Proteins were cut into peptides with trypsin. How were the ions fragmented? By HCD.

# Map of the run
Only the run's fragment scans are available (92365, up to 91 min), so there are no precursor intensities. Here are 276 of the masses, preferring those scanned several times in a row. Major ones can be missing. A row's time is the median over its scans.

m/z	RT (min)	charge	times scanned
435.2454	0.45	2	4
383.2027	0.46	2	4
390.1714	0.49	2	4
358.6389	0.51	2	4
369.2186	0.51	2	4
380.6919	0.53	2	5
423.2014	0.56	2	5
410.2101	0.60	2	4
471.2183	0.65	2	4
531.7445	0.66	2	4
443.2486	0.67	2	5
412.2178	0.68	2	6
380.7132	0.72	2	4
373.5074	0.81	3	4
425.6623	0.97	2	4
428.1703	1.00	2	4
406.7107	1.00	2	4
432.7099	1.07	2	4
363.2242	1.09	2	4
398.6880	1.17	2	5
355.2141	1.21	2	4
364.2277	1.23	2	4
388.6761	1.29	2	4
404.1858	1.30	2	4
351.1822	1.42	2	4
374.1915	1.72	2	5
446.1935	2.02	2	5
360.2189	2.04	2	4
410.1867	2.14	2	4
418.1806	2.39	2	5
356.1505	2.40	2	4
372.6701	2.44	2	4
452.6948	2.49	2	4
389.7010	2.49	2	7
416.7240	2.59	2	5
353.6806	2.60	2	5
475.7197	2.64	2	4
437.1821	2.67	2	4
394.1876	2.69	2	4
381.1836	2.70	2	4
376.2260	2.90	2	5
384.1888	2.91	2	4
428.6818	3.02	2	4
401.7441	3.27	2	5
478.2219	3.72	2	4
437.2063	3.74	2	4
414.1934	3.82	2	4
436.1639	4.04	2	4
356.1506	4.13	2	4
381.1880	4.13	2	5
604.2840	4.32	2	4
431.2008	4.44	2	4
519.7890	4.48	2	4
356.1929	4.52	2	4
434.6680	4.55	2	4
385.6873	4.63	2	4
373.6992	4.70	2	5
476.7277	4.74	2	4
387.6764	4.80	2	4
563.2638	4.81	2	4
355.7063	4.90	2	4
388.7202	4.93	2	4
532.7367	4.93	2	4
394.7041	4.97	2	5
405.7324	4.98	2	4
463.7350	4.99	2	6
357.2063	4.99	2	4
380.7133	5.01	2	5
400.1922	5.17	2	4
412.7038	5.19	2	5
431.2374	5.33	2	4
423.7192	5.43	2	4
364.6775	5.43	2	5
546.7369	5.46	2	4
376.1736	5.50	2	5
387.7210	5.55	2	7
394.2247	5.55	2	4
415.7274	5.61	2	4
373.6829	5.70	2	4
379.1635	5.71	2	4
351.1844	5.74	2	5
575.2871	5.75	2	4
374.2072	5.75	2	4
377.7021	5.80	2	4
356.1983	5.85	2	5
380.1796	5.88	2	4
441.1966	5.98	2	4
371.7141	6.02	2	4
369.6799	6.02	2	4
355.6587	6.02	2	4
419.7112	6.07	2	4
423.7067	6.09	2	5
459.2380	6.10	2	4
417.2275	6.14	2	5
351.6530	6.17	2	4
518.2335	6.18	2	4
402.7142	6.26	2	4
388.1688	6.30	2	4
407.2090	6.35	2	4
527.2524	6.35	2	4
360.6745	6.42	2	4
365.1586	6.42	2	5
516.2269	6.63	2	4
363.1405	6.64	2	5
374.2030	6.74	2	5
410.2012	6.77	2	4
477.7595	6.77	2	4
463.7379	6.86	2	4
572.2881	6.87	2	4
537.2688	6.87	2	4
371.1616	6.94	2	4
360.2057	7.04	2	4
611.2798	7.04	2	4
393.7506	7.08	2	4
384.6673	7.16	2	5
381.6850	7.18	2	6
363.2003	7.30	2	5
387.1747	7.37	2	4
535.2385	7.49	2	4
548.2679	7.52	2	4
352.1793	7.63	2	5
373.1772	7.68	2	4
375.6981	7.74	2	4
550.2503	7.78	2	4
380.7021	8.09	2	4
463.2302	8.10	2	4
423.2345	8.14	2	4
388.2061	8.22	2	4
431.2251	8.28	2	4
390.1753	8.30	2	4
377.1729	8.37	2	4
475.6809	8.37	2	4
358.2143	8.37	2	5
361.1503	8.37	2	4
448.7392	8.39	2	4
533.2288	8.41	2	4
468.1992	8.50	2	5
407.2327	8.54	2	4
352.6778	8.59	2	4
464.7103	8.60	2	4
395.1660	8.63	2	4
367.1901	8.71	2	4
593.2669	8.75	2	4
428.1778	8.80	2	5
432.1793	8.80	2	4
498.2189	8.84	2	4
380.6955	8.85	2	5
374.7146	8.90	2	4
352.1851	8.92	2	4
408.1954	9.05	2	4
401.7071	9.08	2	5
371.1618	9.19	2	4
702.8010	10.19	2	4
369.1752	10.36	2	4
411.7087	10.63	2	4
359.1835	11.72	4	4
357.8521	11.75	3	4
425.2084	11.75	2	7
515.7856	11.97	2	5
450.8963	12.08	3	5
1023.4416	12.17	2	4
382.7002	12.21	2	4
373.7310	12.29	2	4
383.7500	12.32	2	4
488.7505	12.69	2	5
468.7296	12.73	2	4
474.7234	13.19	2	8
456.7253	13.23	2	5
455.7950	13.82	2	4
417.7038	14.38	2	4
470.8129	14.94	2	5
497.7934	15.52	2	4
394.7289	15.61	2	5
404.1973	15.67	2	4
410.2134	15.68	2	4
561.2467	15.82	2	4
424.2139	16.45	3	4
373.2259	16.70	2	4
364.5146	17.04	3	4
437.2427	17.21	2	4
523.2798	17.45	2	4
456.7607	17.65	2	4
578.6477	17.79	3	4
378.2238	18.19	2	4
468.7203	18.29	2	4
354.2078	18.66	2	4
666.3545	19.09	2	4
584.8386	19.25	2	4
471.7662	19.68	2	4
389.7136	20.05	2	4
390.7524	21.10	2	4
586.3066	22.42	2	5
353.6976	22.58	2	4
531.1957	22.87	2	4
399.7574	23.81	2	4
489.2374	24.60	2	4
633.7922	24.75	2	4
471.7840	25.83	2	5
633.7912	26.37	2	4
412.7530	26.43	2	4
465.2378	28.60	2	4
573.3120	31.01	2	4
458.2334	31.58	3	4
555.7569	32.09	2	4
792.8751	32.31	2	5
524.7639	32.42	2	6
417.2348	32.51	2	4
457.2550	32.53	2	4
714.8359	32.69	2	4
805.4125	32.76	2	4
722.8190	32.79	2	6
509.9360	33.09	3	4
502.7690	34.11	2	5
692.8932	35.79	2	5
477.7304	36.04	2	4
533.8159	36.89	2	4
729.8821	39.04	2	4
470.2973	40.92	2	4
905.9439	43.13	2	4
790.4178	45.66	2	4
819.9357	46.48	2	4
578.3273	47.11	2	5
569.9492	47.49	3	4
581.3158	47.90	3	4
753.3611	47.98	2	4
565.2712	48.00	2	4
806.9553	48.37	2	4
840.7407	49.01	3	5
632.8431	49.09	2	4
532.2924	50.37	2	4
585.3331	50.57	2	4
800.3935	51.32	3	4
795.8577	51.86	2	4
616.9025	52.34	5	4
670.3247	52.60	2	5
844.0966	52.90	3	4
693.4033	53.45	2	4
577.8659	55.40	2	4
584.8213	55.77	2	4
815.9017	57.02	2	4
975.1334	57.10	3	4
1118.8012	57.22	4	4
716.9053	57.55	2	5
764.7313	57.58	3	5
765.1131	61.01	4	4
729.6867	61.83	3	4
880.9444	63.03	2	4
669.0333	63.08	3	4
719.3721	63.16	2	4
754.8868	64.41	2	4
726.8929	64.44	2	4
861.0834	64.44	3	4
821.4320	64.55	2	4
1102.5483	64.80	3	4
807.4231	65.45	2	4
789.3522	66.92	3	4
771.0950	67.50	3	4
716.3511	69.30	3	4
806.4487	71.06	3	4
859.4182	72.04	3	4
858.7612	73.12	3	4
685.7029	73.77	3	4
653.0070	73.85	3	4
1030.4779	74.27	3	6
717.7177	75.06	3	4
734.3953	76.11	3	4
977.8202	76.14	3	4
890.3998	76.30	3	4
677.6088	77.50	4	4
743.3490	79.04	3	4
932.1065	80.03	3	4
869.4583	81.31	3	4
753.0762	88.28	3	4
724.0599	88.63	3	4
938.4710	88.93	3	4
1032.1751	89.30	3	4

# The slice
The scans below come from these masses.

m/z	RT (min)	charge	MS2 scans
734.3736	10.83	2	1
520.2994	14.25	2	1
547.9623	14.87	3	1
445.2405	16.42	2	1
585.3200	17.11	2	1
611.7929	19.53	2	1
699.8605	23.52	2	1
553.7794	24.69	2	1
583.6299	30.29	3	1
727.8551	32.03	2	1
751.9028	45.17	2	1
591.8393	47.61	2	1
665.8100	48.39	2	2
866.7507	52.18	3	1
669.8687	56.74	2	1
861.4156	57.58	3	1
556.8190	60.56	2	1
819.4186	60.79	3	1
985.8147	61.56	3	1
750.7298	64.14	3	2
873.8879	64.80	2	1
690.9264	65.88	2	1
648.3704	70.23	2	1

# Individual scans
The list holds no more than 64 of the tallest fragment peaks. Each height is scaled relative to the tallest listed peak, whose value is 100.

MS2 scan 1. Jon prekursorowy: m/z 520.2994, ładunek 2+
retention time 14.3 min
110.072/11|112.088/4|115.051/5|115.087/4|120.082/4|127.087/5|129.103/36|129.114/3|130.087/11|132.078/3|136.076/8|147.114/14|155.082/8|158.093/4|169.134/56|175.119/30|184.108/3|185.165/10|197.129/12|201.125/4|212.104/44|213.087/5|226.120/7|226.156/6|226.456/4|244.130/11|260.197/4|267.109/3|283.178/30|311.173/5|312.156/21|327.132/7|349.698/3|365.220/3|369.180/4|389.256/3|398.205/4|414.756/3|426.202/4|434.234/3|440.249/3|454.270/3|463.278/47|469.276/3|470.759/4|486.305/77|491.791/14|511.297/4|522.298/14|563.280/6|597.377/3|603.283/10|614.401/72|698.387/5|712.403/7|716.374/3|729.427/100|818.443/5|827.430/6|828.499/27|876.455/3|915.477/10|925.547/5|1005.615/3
Labelled peaks:
112.088: immonium R-NH3
115.051: b2
127.087: internal-GP-CO
129.114: immonium R
155.082: internal-GP
158.093: y1-NH3
169.134: internal-PV-CO
175.119: y1
184.108: a3
197.129: internal-PV
212.104: b3
226.156: internal-KP
244.130: internal-DK
283.178: a4
311.173: b4
312.156: internal-PVD
365.220: y6++
369.180: internal-GPVD
389.256: y3
398.205: a5
414.756: y7++
426.202: b5
440.249: internal-PVDK
454.270: y8-H2O++
463.278: y8++
469.276: y4-NH3
486.305: y4
491.791: y9++
511.297: p-H2O++
597.377: y5-NH3
614.401: y5
712.403: y6-NH3
729.427: y6
828.499: y7
925.547: y8
Interpretation: GGPVDKPTLR (confidence 70%); or GGPVDKPTIR (confidence 30%)

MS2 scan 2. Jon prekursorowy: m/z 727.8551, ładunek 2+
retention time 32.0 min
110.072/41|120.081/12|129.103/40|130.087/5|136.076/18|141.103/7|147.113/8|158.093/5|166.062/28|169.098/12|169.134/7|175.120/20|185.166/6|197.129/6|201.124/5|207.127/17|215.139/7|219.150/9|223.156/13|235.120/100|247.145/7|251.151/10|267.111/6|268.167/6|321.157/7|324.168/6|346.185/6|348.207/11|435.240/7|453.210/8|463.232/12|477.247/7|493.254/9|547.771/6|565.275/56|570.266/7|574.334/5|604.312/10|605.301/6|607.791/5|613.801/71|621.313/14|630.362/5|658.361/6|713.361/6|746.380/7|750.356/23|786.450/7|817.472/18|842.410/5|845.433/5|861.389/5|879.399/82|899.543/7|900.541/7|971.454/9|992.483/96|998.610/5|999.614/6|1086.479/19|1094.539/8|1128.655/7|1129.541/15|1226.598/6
Labelled peaks:
110.072: immonium H
120.081: immonium F
158.093: y1-NH3
175.120: y1
201.124: a2
207.127: internal-PH-CO
223.156: internal-HI-CO
235.120: internal-PH
251.151: internal-HI
346.185: y4
348.207: internal-PHI
435.240: a4
463.232: b4
477.247: internal-PHIE
493.254: y5
565.275: y10++
613.801: y11++
621.313: y6
750.356: y7
861.389: y8-H2O
879.399: y8
992.483: y9
1129.541: y10
1226.598: y11
Interpretation: LDPHIEEQFGGGR (confidence 70%); or LDPHLEEQFGGGR (confidence 30%)

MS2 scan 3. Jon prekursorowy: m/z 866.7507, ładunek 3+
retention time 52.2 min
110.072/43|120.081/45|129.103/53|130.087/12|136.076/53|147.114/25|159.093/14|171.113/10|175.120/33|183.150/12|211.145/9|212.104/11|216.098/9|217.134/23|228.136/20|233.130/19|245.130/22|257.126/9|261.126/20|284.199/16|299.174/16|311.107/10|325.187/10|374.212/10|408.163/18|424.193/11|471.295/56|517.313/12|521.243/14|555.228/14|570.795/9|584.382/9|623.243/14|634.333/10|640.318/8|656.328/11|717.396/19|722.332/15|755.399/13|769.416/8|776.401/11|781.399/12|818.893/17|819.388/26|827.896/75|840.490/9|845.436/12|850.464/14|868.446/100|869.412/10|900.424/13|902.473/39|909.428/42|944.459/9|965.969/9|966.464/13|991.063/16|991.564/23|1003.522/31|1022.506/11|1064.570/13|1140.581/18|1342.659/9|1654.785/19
Labelled peaks:
110.072: immonium H
120.081: immonium F
136.076: immonium Y
171.113: internal-GL
175.120: y1
212.104: internal-PN
216.098: internal-NT
217.134: a2
233.130: internal-PY-CO
245.130: b2
257.126: internal-GQA
261.126: internal-PY
311.107: internal-YM[Oxidation]
374.212: internal-M[Oxidation]LL
408.163: internal-PYM[Oxidation]
424.193: internal-YM[Oxidation]L
517.313: y5
521.243: internal-PYM[Oxidation]L
555.228: b4
570.795: y11++
634.333: internal-PYM[Oxidation]LL
717.396: y7
781.399: b6
818.893: y16-H2O++
819.388: y16-NH3++
827.896: y16++
900.424: y17-H2O++
902.473: y9
909.428: y17++
944.459: b7
965.969: y18++
966.464: y18++ 13C
1003.522: y10
1022.506: y19++
1140.581: y11
1654.785: y16
Interpretation: FPYM[Oxidation]LLYPNTSDHTGQAEGLTAR (confidence 99%)

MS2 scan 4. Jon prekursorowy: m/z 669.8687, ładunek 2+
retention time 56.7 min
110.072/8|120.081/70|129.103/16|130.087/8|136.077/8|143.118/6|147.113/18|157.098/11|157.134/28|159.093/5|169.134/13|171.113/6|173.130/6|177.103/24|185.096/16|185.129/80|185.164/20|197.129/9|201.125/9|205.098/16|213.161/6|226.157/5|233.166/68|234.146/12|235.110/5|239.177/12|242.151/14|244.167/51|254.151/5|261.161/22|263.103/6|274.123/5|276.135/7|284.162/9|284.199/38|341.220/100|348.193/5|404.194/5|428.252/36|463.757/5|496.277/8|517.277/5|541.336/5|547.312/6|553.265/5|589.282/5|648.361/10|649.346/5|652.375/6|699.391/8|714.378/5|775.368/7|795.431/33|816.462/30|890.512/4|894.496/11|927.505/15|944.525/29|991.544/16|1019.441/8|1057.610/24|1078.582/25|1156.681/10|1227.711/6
Labelled peaks:
120.081: immonium F
129.103: y1-H2O
130.087: y1-NH3
147.113: y1
233.166: a2
261.161: b2
284.162: internal-SPV
348.193: b3
496.277: y9++
547.312: y5
648.361: y6
795.431: y7
894.496: y8
991.544: y9
1078.582: y10
Interpretation: FISPVFTSLAEK (confidence 99%)

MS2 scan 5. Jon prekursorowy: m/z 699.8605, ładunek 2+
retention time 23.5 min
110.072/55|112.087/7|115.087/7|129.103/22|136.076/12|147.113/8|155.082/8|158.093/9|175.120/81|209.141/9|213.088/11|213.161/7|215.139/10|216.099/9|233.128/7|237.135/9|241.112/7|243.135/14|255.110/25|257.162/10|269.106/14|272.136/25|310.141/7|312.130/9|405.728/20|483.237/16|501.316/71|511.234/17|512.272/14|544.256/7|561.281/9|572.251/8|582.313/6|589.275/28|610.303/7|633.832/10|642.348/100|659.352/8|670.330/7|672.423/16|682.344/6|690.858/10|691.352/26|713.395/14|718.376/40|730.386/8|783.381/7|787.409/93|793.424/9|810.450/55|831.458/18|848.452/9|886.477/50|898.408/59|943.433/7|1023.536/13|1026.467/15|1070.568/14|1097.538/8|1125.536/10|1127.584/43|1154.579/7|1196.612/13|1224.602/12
Labelled peaks:
112.087: immonium R-NH3
136.076: immonium Y
155.082: internal-GP
158.093: y1-NH3
175.120: y1
213.088: internal-PD
255.110: b2-NH3
257.162: y2-NH3
272.136: b2
310.141: internal-PPD
312.130: b3-NH3
405.728: y7++
501.316: y4
561.281: a5
572.251: b5-NH3
589.275: b5
633.832: y11-NH3++
642.348: y11++
690.858: p-H2O++
691.352: p-NH3++
713.395: y6
783.381: b7
793.424: y7-NH3
810.450: y7
898.408: b8
1026.467: b9
1070.568: y9
1097.538: a10
1125.536: b10
1127.584: y10
1196.612: a11
1224.602: b11
Interpretation: DRGPYPPDQVVR (confidence 99%)

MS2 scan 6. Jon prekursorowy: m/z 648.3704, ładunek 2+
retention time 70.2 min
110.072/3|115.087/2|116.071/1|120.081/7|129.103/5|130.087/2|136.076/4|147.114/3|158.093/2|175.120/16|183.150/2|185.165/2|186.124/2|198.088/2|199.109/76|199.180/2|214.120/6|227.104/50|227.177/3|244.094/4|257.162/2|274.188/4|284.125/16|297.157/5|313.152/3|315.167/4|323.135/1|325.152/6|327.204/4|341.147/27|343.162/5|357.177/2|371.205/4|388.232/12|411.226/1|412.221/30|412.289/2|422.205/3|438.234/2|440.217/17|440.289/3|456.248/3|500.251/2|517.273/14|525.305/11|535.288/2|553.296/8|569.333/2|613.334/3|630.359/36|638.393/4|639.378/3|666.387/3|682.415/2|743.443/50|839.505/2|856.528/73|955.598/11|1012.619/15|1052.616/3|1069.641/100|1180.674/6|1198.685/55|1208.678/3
Labelled peaks:
158.093: y1-NH3
175.120: y1
186.124: internal-NV-CO
199.109: a2
199.180: internal-LL-CO
214.120: internal-NV
227.104: b2
227.177: internal-LL
244.094: internal-EN
257.162: y2-NH3
274.188: y2
284.125: b3
313.152: a4
323.135: b4-H2O
325.152: internal-ENV-H2O
327.204: internal-GGVL
341.147: b4
343.162: internal-ENV
357.177: internal-LEN
371.205: y3-NH3
388.232: y3
412.221: a5
422.205: b5-H2O
440.217: b5
456.248: internal-LENV
500.251: y4-NH3
517.273: y4
525.305: a6
535.288: b6-H2O
553.296: b6
613.334: y5-NH3
630.359: y5
638.393: a7
666.387: b7
743.443: y6
839.505: y7-NH3
856.528: y7
955.598: y8
1012.619: y9
1052.616: y10-NH3
1069.641: y10
1180.674: y11-H2O
1198.685: y11
Interpretation: PEGGVLLLENVR (confidence 99%)

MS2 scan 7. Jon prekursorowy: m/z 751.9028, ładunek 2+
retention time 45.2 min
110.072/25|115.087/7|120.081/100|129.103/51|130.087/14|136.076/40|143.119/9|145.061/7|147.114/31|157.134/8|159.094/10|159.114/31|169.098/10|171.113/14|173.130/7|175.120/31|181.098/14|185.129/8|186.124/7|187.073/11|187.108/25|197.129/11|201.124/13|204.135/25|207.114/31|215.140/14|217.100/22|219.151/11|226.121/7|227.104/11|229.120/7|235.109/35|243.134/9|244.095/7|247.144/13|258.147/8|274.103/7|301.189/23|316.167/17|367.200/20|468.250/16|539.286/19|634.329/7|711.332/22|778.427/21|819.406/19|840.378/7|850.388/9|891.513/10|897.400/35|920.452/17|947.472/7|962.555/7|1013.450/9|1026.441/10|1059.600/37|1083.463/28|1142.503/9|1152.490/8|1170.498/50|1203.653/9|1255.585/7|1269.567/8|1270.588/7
Labelled peaks:
136.076: immonium Y
175.120: y1
187.073: b2
778.427: y7
891.513: y8
962.555: y9
1059.600: y10
1203.653: y12
Interpretation: ADLGSPALGQGVVYR (confidence 90%)
Likely also present: FSVSGEGEGDATYGK/2 at m/z 752.33, with y1 147.114, y2 204.135, b2 235.109, y3 367.200, y4 468.250, y5 539.286, y7 711.332, y8 840.378, y9 897.400, y10 1026.441, y11 1083.463, y12 1170.498, y13 1269.567

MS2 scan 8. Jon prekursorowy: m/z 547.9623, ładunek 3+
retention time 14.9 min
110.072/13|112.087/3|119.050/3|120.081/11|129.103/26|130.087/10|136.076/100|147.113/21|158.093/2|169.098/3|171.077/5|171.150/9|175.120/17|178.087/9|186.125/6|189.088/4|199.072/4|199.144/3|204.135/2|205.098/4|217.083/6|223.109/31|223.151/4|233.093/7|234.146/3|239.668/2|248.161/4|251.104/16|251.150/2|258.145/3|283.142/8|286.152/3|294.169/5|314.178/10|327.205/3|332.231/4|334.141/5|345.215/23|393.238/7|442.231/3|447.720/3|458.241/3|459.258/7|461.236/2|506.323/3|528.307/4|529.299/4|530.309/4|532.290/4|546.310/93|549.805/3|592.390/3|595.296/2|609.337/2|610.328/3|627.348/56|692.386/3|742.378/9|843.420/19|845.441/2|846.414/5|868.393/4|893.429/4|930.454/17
Labelled peaks:
110.072: immonium H
112.087: immonium R-NH3
120.081: immonium F
129.103: y1-H2O
130.087: y1-NH3
147.113: y1
294.169: b2
332.231: y3
393.238: b3
461.236: b8++
506.323: b4
592.390: y5
692.386: b6
Interpretation: RHVIGENDEFIGKK (confidence 95%)

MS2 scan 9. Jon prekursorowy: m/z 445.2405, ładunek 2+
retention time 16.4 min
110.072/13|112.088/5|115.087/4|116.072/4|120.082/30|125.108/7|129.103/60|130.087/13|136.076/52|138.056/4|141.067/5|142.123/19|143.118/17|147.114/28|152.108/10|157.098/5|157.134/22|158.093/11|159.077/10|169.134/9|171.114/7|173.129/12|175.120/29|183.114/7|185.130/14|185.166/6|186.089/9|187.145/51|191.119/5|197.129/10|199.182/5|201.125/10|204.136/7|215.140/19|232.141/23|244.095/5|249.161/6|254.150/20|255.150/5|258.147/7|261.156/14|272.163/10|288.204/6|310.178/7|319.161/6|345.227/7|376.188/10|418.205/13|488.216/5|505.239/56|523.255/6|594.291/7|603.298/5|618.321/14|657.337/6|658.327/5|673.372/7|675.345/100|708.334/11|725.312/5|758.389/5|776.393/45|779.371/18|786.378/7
Labelled peaks:
112.088: immonium R-NH3
141.067: internal-TG-H2O
143.118: internal-GL-CO
158.093: y1-NH3
159.077: internal-TG
171.114: internal-GL
173.129: internal-LS-CO
175.120: y1
183.114: internal-LS-H2O
187.145: a2
197.129: b2-H2O
201.125: internal-LS
215.140: b2
232.141: y2
244.095: internal-GEG
254.150: b3-H2O
258.147: internal-GLS
272.163: b3
418.205: y4
488.216: y5-NH3
505.239: y5
618.321: y6
657.337: y7-H2O
675.345: y7
758.389: y8-H2O
776.393: y8
Interpretation: LTGLSGEGR (confidence 99%)

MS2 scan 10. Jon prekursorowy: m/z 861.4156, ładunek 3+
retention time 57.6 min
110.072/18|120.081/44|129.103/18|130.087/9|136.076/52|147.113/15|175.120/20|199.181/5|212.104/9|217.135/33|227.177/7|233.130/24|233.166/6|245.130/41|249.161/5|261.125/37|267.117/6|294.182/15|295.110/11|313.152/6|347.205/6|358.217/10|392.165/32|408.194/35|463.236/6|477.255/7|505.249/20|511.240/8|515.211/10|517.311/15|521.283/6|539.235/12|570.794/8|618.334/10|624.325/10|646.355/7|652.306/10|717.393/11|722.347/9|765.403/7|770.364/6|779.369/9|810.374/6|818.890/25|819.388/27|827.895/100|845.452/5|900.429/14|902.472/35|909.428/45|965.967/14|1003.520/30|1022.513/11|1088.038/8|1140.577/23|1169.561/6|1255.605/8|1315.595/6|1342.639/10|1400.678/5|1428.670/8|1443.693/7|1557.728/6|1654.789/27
Compared with scan 3, this peptide measures about 16.01 Da lighter. Recurring here: that scan's y10, y11, y11++, y16, y16++, y17++, y18++ and y19++. Shifted by that mass: that scan's b4 to 539.235, b6 to 765.403.
Labelled peaks:
110.072: immonium H
120.081: immonium F
136.076: immonium Y
175.120: y1
199.181: internal-LL-CO
212.104: internal-PN
217.135: a2
227.177: internal-LL
233.130: internal-PY-CO
245.130: b2
261.125: internal-PY
267.117: internal-YM-CO
295.110: internal-YM
313.152: internal-PNT
347.205: y3
358.217: internal-MLL
392.165: internal-PYM
408.194: b3
505.249: internal-PYML
511.240: a4
515.211: internal-PNTSD
517.311: y5
521.283: internal-YMLL
539.235: b4
570.794: y11++
618.334: internal-PYMLL
646.355: y6
717.393: y7
722.347: y14++
765.403: b6
770.364: y15-H2O++
779.369: y15++
818.890: y16-H2O++
819.388: y16-NH3++
827.895: y16++
845.452: y8
900.429: y17-H2O++
902.472: y9
909.428: y17++
965.967: y18++
1003.520: y10
1022.513: y19++
1088.038: y20++
1140.577: y11
1169.561: y21++
1255.605: y12
1342.639: y13
1443.693: y14
1557.728: y15
1654.789: y16
Interpretation: FPYMLLYPNTSDHTGQAEGLTAR (confidence 99%)

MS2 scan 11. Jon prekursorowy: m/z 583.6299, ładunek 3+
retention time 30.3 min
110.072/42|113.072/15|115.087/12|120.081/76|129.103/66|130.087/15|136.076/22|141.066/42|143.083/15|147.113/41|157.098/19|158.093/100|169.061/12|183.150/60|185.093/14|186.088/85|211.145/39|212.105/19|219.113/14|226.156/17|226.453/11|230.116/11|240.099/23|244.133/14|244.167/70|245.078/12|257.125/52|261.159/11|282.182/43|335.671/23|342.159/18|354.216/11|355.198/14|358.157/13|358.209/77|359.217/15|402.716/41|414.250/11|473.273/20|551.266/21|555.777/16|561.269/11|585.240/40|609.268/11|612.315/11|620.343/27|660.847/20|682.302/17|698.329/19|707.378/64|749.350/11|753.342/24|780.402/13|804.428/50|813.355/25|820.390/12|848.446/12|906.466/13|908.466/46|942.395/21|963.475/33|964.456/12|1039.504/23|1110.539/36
Labelled peaks:
110.072: immonium H
129.103: y1-H2O
130.087: y1-NH3
147.113: y1
158.093: a2
169.061: b2-NH3
186.088: b2
240.099: b3-NH3
244.133: y2-NH3
257.125: b3
261.159: y2
282.182: internal-PLA
358.209: y3
555.777: y11++
612.315: y12++
660.847: y13++
780.402: y7
908.466: y9
1039.504: y10
1110.539: y11
Interpretation: NAAATPLAMGAGHIDPNK (confidence 99%)
Likely also present: FGHNEIDEPSFTQPK/3 at m/z 582.61, with y2 244.167, b3 342.159, y4 473.273, b5 585.240, y5 620.343, b6 698.329, y6 707.378, y7 804.428, b7 813.355, b8 942.395

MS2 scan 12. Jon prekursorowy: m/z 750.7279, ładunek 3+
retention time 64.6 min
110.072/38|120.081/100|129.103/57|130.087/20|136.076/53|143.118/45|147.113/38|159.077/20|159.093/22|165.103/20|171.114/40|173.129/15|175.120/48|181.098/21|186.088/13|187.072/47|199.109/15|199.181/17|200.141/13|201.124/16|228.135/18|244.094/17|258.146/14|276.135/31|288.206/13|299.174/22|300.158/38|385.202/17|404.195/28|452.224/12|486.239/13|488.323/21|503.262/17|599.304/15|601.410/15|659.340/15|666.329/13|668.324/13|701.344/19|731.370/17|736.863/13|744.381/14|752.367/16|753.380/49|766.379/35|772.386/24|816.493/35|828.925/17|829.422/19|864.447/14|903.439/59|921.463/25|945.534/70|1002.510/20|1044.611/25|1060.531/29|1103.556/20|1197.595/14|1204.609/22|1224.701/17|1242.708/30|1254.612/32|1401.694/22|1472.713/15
Labelled peaks:
120.081: immonium F
136.076: immonium Y
175.120: y1
276.135: b2
288.206: y2
404.195: b3
486.239: b4-NH3
488.323: y4
503.262: b4
601.410: y5
666.329: b5
816.493: y7
945.534: y8
1044.611: y9
1224.701: y11-H2O
1242.708: y11
Interpretation: FQQVYVDQPTVENTISILR (confidence 99%)

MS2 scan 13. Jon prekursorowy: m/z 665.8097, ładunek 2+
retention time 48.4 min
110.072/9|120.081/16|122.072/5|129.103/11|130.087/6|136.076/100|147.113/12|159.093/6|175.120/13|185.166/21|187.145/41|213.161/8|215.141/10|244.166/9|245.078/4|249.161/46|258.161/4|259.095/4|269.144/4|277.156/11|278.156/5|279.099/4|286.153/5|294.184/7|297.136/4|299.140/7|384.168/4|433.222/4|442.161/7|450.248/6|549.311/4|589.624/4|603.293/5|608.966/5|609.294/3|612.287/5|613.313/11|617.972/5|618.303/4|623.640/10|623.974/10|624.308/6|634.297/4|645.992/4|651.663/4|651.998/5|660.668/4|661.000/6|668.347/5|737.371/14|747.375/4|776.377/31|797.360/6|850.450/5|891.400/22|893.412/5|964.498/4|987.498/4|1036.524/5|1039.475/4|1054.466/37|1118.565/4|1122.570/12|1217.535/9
Labelled peaks:
120.081: immonium F
136.076: immonium Y
175.120: y1
249.161: a2
277.156: b2
279.099: internal-YD
286.153: y2-NH3
433.222: y3-NH3
442.161: internal-YYD
450.248: y3
613.313: y4
776.377: y5
891.400: y6
1054.466: y7
1217.535: y8
Interpretation: LYYDYYFQR (confidence 99%)

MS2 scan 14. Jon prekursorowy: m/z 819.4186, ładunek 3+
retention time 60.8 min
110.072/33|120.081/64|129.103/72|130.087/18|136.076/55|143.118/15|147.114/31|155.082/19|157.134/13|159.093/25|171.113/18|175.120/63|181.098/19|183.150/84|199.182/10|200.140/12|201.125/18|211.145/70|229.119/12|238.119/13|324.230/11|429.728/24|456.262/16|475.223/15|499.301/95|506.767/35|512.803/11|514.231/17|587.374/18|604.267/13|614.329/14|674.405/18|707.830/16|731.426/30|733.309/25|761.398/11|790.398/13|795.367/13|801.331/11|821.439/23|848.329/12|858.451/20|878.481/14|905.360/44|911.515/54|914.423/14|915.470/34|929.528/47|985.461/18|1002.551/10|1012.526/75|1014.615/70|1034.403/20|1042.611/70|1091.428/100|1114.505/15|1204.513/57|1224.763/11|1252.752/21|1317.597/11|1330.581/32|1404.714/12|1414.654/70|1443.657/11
Labelled peaks:
120.081: immonium F
143.118: internal-AV-CO
155.082: internal-GP
171.113: internal-AV
175.120: y1
183.150: internal-IP-CO
201.125: internal-LS
211.145: internal-IP
238.119: y4++
324.230: internal-IPI
456.262: b9-H2O++
475.223: y4
512.803: b10-H2O++
587.374: b5
604.267: y5
674.405: b6
707.830: y13++
731.426: b7
733.309: y6
848.329: y7
905.360: y8
911.515: b9-H2O
929.528: b9
1014.615: a10
1034.403: y9
1042.611: b10
1091.428: y10
1204.513: y11
1252.752: b12
1317.597: y12
1414.654: y13
Interpretation: RFAVLSGPTIPIIGEGDEEANDR (confidence 99%)

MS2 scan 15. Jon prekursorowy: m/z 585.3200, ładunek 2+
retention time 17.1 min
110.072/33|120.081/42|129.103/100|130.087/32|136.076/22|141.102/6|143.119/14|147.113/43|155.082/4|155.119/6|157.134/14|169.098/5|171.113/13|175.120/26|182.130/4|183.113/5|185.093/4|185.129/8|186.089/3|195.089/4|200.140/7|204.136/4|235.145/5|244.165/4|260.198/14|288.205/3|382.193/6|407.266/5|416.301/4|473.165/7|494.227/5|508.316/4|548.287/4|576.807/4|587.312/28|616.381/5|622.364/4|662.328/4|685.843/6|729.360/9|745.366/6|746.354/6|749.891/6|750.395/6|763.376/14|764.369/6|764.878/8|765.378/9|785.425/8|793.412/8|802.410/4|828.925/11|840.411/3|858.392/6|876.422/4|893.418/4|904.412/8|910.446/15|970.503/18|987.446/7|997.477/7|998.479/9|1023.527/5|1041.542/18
Labelled peaks:
120.081: immonium F
129.103: y1-H2O
130.087: y1-NH3
136.076: immonium Y
147.113: y1
182.130: b2-H2O
183.113: b2-NH3
186.089: internal-GQ
200.140: b2
260.198: y2
382.193: b7++
407.266: y3
508.316: y4
548.287: b5
576.807: p-NH3++
622.364: y5
662.328: b6
745.366: b7-H2O
746.354: b7-NH3
763.376: b7
785.425: y6
893.418: b8-NH3
910.446: b8
970.503: y8
1023.527: b9
1041.542: y9
Interpretation: KAGQYNTFIK (confidence 99%)

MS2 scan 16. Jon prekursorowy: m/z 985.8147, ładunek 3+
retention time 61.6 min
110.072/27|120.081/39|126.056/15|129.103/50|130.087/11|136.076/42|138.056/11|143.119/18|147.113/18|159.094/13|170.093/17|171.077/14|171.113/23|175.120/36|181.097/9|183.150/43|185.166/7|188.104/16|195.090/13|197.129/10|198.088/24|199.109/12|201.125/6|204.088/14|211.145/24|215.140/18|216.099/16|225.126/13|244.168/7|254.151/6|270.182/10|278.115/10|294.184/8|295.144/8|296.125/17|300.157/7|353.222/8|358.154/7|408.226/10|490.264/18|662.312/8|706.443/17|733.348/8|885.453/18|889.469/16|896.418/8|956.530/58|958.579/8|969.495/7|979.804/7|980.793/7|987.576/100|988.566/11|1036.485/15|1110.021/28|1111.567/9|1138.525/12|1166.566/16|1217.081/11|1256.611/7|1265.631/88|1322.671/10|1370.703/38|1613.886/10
Labelled peaks:
120.081: immonium F
136.076: immonium Y
159.094: immonium W
175.120: y1
188.104: a2
198.088: b2-H2O
216.099: b2
295.144: b3-H2O
296.125: b3-NH3
408.226: b4-H2O
490.264: y4
662.312: y6
733.348: y7
896.418: y8
979.804: p-H2O+++
1036.485: y18++
1110.021: y19++
1138.525: y11
1166.566: y20++
1217.081: y21++
1256.611: y22-H2O++
1265.631: y22++
Interpretation: QSPLPTLFTYRPTWEGGQYAGDEVSR (confidence 90%)

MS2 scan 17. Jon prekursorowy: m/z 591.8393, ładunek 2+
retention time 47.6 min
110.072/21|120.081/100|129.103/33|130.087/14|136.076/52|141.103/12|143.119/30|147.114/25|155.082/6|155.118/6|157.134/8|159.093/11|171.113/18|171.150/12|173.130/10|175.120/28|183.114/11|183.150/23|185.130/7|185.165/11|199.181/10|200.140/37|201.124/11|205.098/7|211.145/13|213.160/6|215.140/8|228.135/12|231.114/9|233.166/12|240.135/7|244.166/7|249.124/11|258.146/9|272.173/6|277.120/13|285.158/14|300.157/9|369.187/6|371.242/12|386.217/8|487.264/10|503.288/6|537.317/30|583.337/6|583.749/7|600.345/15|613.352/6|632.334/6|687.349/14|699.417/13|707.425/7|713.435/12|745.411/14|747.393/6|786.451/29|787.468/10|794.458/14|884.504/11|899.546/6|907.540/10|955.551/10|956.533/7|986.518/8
Labelled peaks:
129.103: y1-H2O
130.087: y1-NH3
147.114: y1
200.140: a2
228.135: b2
258.146: y2-H2O
503.288: y4
583.337: p-NH3++
632.334: y5
745.411: y6
907.540: b8
955.551: y8
Interpretation: NIPIIELNEK (confidence 99%)

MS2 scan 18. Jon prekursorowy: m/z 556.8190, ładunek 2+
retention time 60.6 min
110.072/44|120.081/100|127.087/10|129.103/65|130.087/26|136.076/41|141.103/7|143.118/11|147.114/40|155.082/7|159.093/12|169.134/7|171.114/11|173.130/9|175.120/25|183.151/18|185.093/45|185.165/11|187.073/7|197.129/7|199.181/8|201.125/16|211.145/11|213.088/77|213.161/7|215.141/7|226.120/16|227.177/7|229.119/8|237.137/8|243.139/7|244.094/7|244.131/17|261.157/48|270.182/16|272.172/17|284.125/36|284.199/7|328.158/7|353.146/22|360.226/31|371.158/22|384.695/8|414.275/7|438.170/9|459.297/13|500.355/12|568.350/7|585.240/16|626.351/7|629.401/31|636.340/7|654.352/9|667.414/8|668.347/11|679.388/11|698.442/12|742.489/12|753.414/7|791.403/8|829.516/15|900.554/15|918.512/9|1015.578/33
Labelled peaks:
129.103: y1-H2O
130.087: y1-NH3
143.118: internal-IG-CO
147.114: y1
171.114: internal-IG
173.130: internal-SI-CO
185.093: a2
185.165: internal-LV-CO
187.073: internal-DA
201.125: internal-SI
213.088: b2
213.161: internal-LV
244.131: y2-NH3
261.157: y2
270.182: internal-GLV
284.125: b3
284.199: internal-IGL
353.146: b4-H2O
360.226: y3
371.158: b4
459.297: y4
626.351: a7
629.401: y6
636.340: b7-H2O
654.352: b7
742.489: y7
753.414: b8
829.516: y8
900.554: y9
1015.578: y10
Interpretation: PDASIGLVVNK (confidence 99%)

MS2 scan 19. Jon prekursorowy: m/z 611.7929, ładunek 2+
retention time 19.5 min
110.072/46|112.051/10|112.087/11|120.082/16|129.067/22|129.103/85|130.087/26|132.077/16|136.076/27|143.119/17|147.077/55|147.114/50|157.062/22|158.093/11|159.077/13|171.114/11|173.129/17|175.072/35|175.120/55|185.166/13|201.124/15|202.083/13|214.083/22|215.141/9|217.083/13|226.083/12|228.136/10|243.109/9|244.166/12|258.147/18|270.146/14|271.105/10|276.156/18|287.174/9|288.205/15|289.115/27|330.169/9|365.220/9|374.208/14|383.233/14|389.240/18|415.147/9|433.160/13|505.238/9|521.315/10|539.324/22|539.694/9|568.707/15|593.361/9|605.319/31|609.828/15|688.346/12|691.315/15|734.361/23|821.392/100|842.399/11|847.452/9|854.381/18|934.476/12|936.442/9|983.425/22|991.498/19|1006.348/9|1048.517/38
Labelled peaks:
129.103: y1-H2O
130.087: y1-NH3
143.119: internal-GL-CO
147.077: a2
147.114: y1
157.062: b2-H2O
171.114: internal-GL
173.129: internal-LS-CO
175.072: b2
201.124: internal-LS
202.083: internal-SGG
214.083: b3-H2O
217.083: internal-SE
228.136: internal-GGL
258.147: y2-H2O
271.105: b4-H2O
276.156: y2
289.115: b4
330.169: internal-LSE
389.240: y3
433.160: internal-SESE
605.319: y5
734.361: y6
821.392: y7
934.476: y8
991.498: y9
1048.517: y10
Interpretation: SSGGLSESEIEK (confidence 99%)

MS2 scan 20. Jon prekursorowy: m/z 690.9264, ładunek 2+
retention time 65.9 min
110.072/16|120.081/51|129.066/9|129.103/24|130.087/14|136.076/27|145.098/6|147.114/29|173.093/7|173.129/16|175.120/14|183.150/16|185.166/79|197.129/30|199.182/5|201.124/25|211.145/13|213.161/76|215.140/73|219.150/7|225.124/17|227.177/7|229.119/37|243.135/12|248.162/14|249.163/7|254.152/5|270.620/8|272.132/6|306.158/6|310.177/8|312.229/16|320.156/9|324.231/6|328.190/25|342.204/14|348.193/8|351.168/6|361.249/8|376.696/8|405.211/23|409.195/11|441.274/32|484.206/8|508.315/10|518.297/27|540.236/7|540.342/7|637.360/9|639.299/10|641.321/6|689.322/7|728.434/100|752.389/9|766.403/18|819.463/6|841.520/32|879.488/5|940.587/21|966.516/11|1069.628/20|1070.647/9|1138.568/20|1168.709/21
Labelled peaks:
129.103: y1-H2O
130.087: y1-NH3
147.114: y1
183.150: internal-LP-CO
185.166: a2
199.182: internal-IL-CO
201.124: internal-VE-CO
211.145: internal-LP
213.161: b2
227.177: internal-IL
229.119: internal-VE
310.177: internal-VEV-H2O
312.229: b3
324.231: internal-LPI
328.190: internal-VEV
342.204: internal-IVE
348.193: y4
405.211: y5
441.274: b4
518.297: y6
540.342: b5
728.434: y8
841.520: y9
940.587: y10
1069.628: y11
1168.709: y12
Interpretation: VIVEVLPILGGSGK (confidence 99%)

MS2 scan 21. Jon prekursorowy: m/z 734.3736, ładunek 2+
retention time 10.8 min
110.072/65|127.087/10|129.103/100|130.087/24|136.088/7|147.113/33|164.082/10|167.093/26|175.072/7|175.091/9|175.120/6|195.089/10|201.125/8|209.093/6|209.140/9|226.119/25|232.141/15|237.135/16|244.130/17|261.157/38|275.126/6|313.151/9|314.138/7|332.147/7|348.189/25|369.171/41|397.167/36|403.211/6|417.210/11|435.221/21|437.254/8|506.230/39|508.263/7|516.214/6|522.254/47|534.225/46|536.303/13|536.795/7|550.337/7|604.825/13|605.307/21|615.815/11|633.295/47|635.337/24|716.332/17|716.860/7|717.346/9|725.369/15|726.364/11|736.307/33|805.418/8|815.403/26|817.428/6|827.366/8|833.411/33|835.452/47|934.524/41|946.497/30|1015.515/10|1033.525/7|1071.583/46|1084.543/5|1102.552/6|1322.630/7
Labelled peaks:
110.072: immonium H
129.103: y1-H2O
130.087: y1-NH3
147.113: y1
167.093: internal-GH-CO
175.072: internal-SS
175.091: a2
195.089: internal-GH
201.125: internal-VT
209.140: internal-HV-CO
237.135: internal-HV
244.130: y2-NH3
261.157: y2
275.126: internal-HH
332.147: internal-GHH
348.189: y3
369.171: a4
397.167: b4
417.210: b8++
435.221: y4
437.254: internal-HVTV
506.230: a5
508.263: b10-H2O++
516.214: b5-H2O
522.254: y5
534.225: b5
604.825: y11++
633.295: b6
635.337: y6
716.332: b7-H2O
725.369: p-H2O++
805.418: a8
815.403: b8-H2O
833.411: b8
835.452: y8
934.524: y9
946.497: b9
1015.515: b10-H2O
1033.525: b10
1071.583: y10
1102.552: b11-H2O
Interpretation: AMGHHVTVISSSNK (confidence 99%)

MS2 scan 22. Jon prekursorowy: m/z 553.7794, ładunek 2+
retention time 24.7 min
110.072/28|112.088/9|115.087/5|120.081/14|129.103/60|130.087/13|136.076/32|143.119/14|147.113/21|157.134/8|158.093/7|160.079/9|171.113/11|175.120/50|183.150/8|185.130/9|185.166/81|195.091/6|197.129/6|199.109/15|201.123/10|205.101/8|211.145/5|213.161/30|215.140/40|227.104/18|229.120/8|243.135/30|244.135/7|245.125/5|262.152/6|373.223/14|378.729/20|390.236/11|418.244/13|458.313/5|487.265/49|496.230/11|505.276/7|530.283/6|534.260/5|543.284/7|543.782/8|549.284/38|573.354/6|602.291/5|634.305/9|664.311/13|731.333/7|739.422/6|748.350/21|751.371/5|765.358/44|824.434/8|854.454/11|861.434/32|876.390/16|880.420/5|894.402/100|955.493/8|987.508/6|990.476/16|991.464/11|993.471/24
Labelled peaks:
112.088: immonium R-NH3
158.093: y1-NH3
175.120: y1
185.166: a2
213.161: b2
245.125: y2-NH3
262.152: y2
418.244: y4
549.284: y5
664.311: y6
765.358: y7
876.390: y8-H2O
894.402: y8
993.471: y9
Interpretation: IVETDMGVSR (confidence 99%)

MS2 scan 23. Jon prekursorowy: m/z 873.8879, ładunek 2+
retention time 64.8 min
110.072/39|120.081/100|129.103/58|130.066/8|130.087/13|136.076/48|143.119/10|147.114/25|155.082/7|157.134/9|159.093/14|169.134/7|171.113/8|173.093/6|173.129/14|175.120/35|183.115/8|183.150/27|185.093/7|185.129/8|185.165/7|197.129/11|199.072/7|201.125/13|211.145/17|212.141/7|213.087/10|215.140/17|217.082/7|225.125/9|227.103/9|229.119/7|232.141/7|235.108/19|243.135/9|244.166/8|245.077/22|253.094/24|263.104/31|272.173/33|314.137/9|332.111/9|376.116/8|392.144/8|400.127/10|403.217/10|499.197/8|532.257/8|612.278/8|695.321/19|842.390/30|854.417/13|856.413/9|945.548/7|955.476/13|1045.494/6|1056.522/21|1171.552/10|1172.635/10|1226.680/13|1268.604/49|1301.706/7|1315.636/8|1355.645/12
Labelled peaks:
120.081: immonium F
136.076: immonium Y
175.120: y1
185.093: internal-SP
197.129: internal-TL-H2O
199.072: internal-ES-H2O
213.087: internal-PD
215.140: internal-TL
217.082: internal-ES
235.108: a2
245.077: internal-DE
263.104: b2
272.173: y2
314.137: internal-ESP
332.111: internal-DES
392.144: b3
403.217: y3
532.257: y4
695.321: y5
842.390: y6
955.476: y7
1056.522: y8
1171.552: y9
1268.604: y10
1355.645: y11
Interpretation: FDESPDTLFYEMPR (confidence 99%)

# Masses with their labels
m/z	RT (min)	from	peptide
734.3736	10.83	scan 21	AMGHHVTVISSSNK
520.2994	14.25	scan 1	GGPVDKPTLR (I or L uncertain)
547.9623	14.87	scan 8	RHVIGENDEFIGKK
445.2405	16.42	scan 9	LTGLSGEGR
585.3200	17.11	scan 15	KAGQYNTFIK
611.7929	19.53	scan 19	SSGGLSESEIEK
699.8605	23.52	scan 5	DRGPYPPDQVVR
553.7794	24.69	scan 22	IVETDMGVSR
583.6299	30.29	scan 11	NAAATPLAMGAGHIDPNK
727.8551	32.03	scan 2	LDPHIEEQFGGGR (I or L uncertain)
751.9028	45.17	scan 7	ADLGSPALGQGVVYR
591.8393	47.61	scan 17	NIPIIELNEK
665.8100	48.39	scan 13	LYYDYYFQR
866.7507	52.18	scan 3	FPYM[Oxidation]LLYPNTSDHTGQAEGLTAR
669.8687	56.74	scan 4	FISPVFTSLAEK
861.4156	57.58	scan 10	FPYMLLYPNTSDHTGQAEGLTAR
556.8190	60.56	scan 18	PDASIGLVVNK
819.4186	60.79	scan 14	RFAVLSGPTIPIIGEGDEEANDR
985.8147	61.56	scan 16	QSPLPTLFTYRPTWEGGQYAGDEVSR
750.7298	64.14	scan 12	FQQVYVDQPTVENTISILR
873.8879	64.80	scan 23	FDESPDTLFYEMPR
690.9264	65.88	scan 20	VIVEVLPILGGSGK
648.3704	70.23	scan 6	PEGGVLLLENVR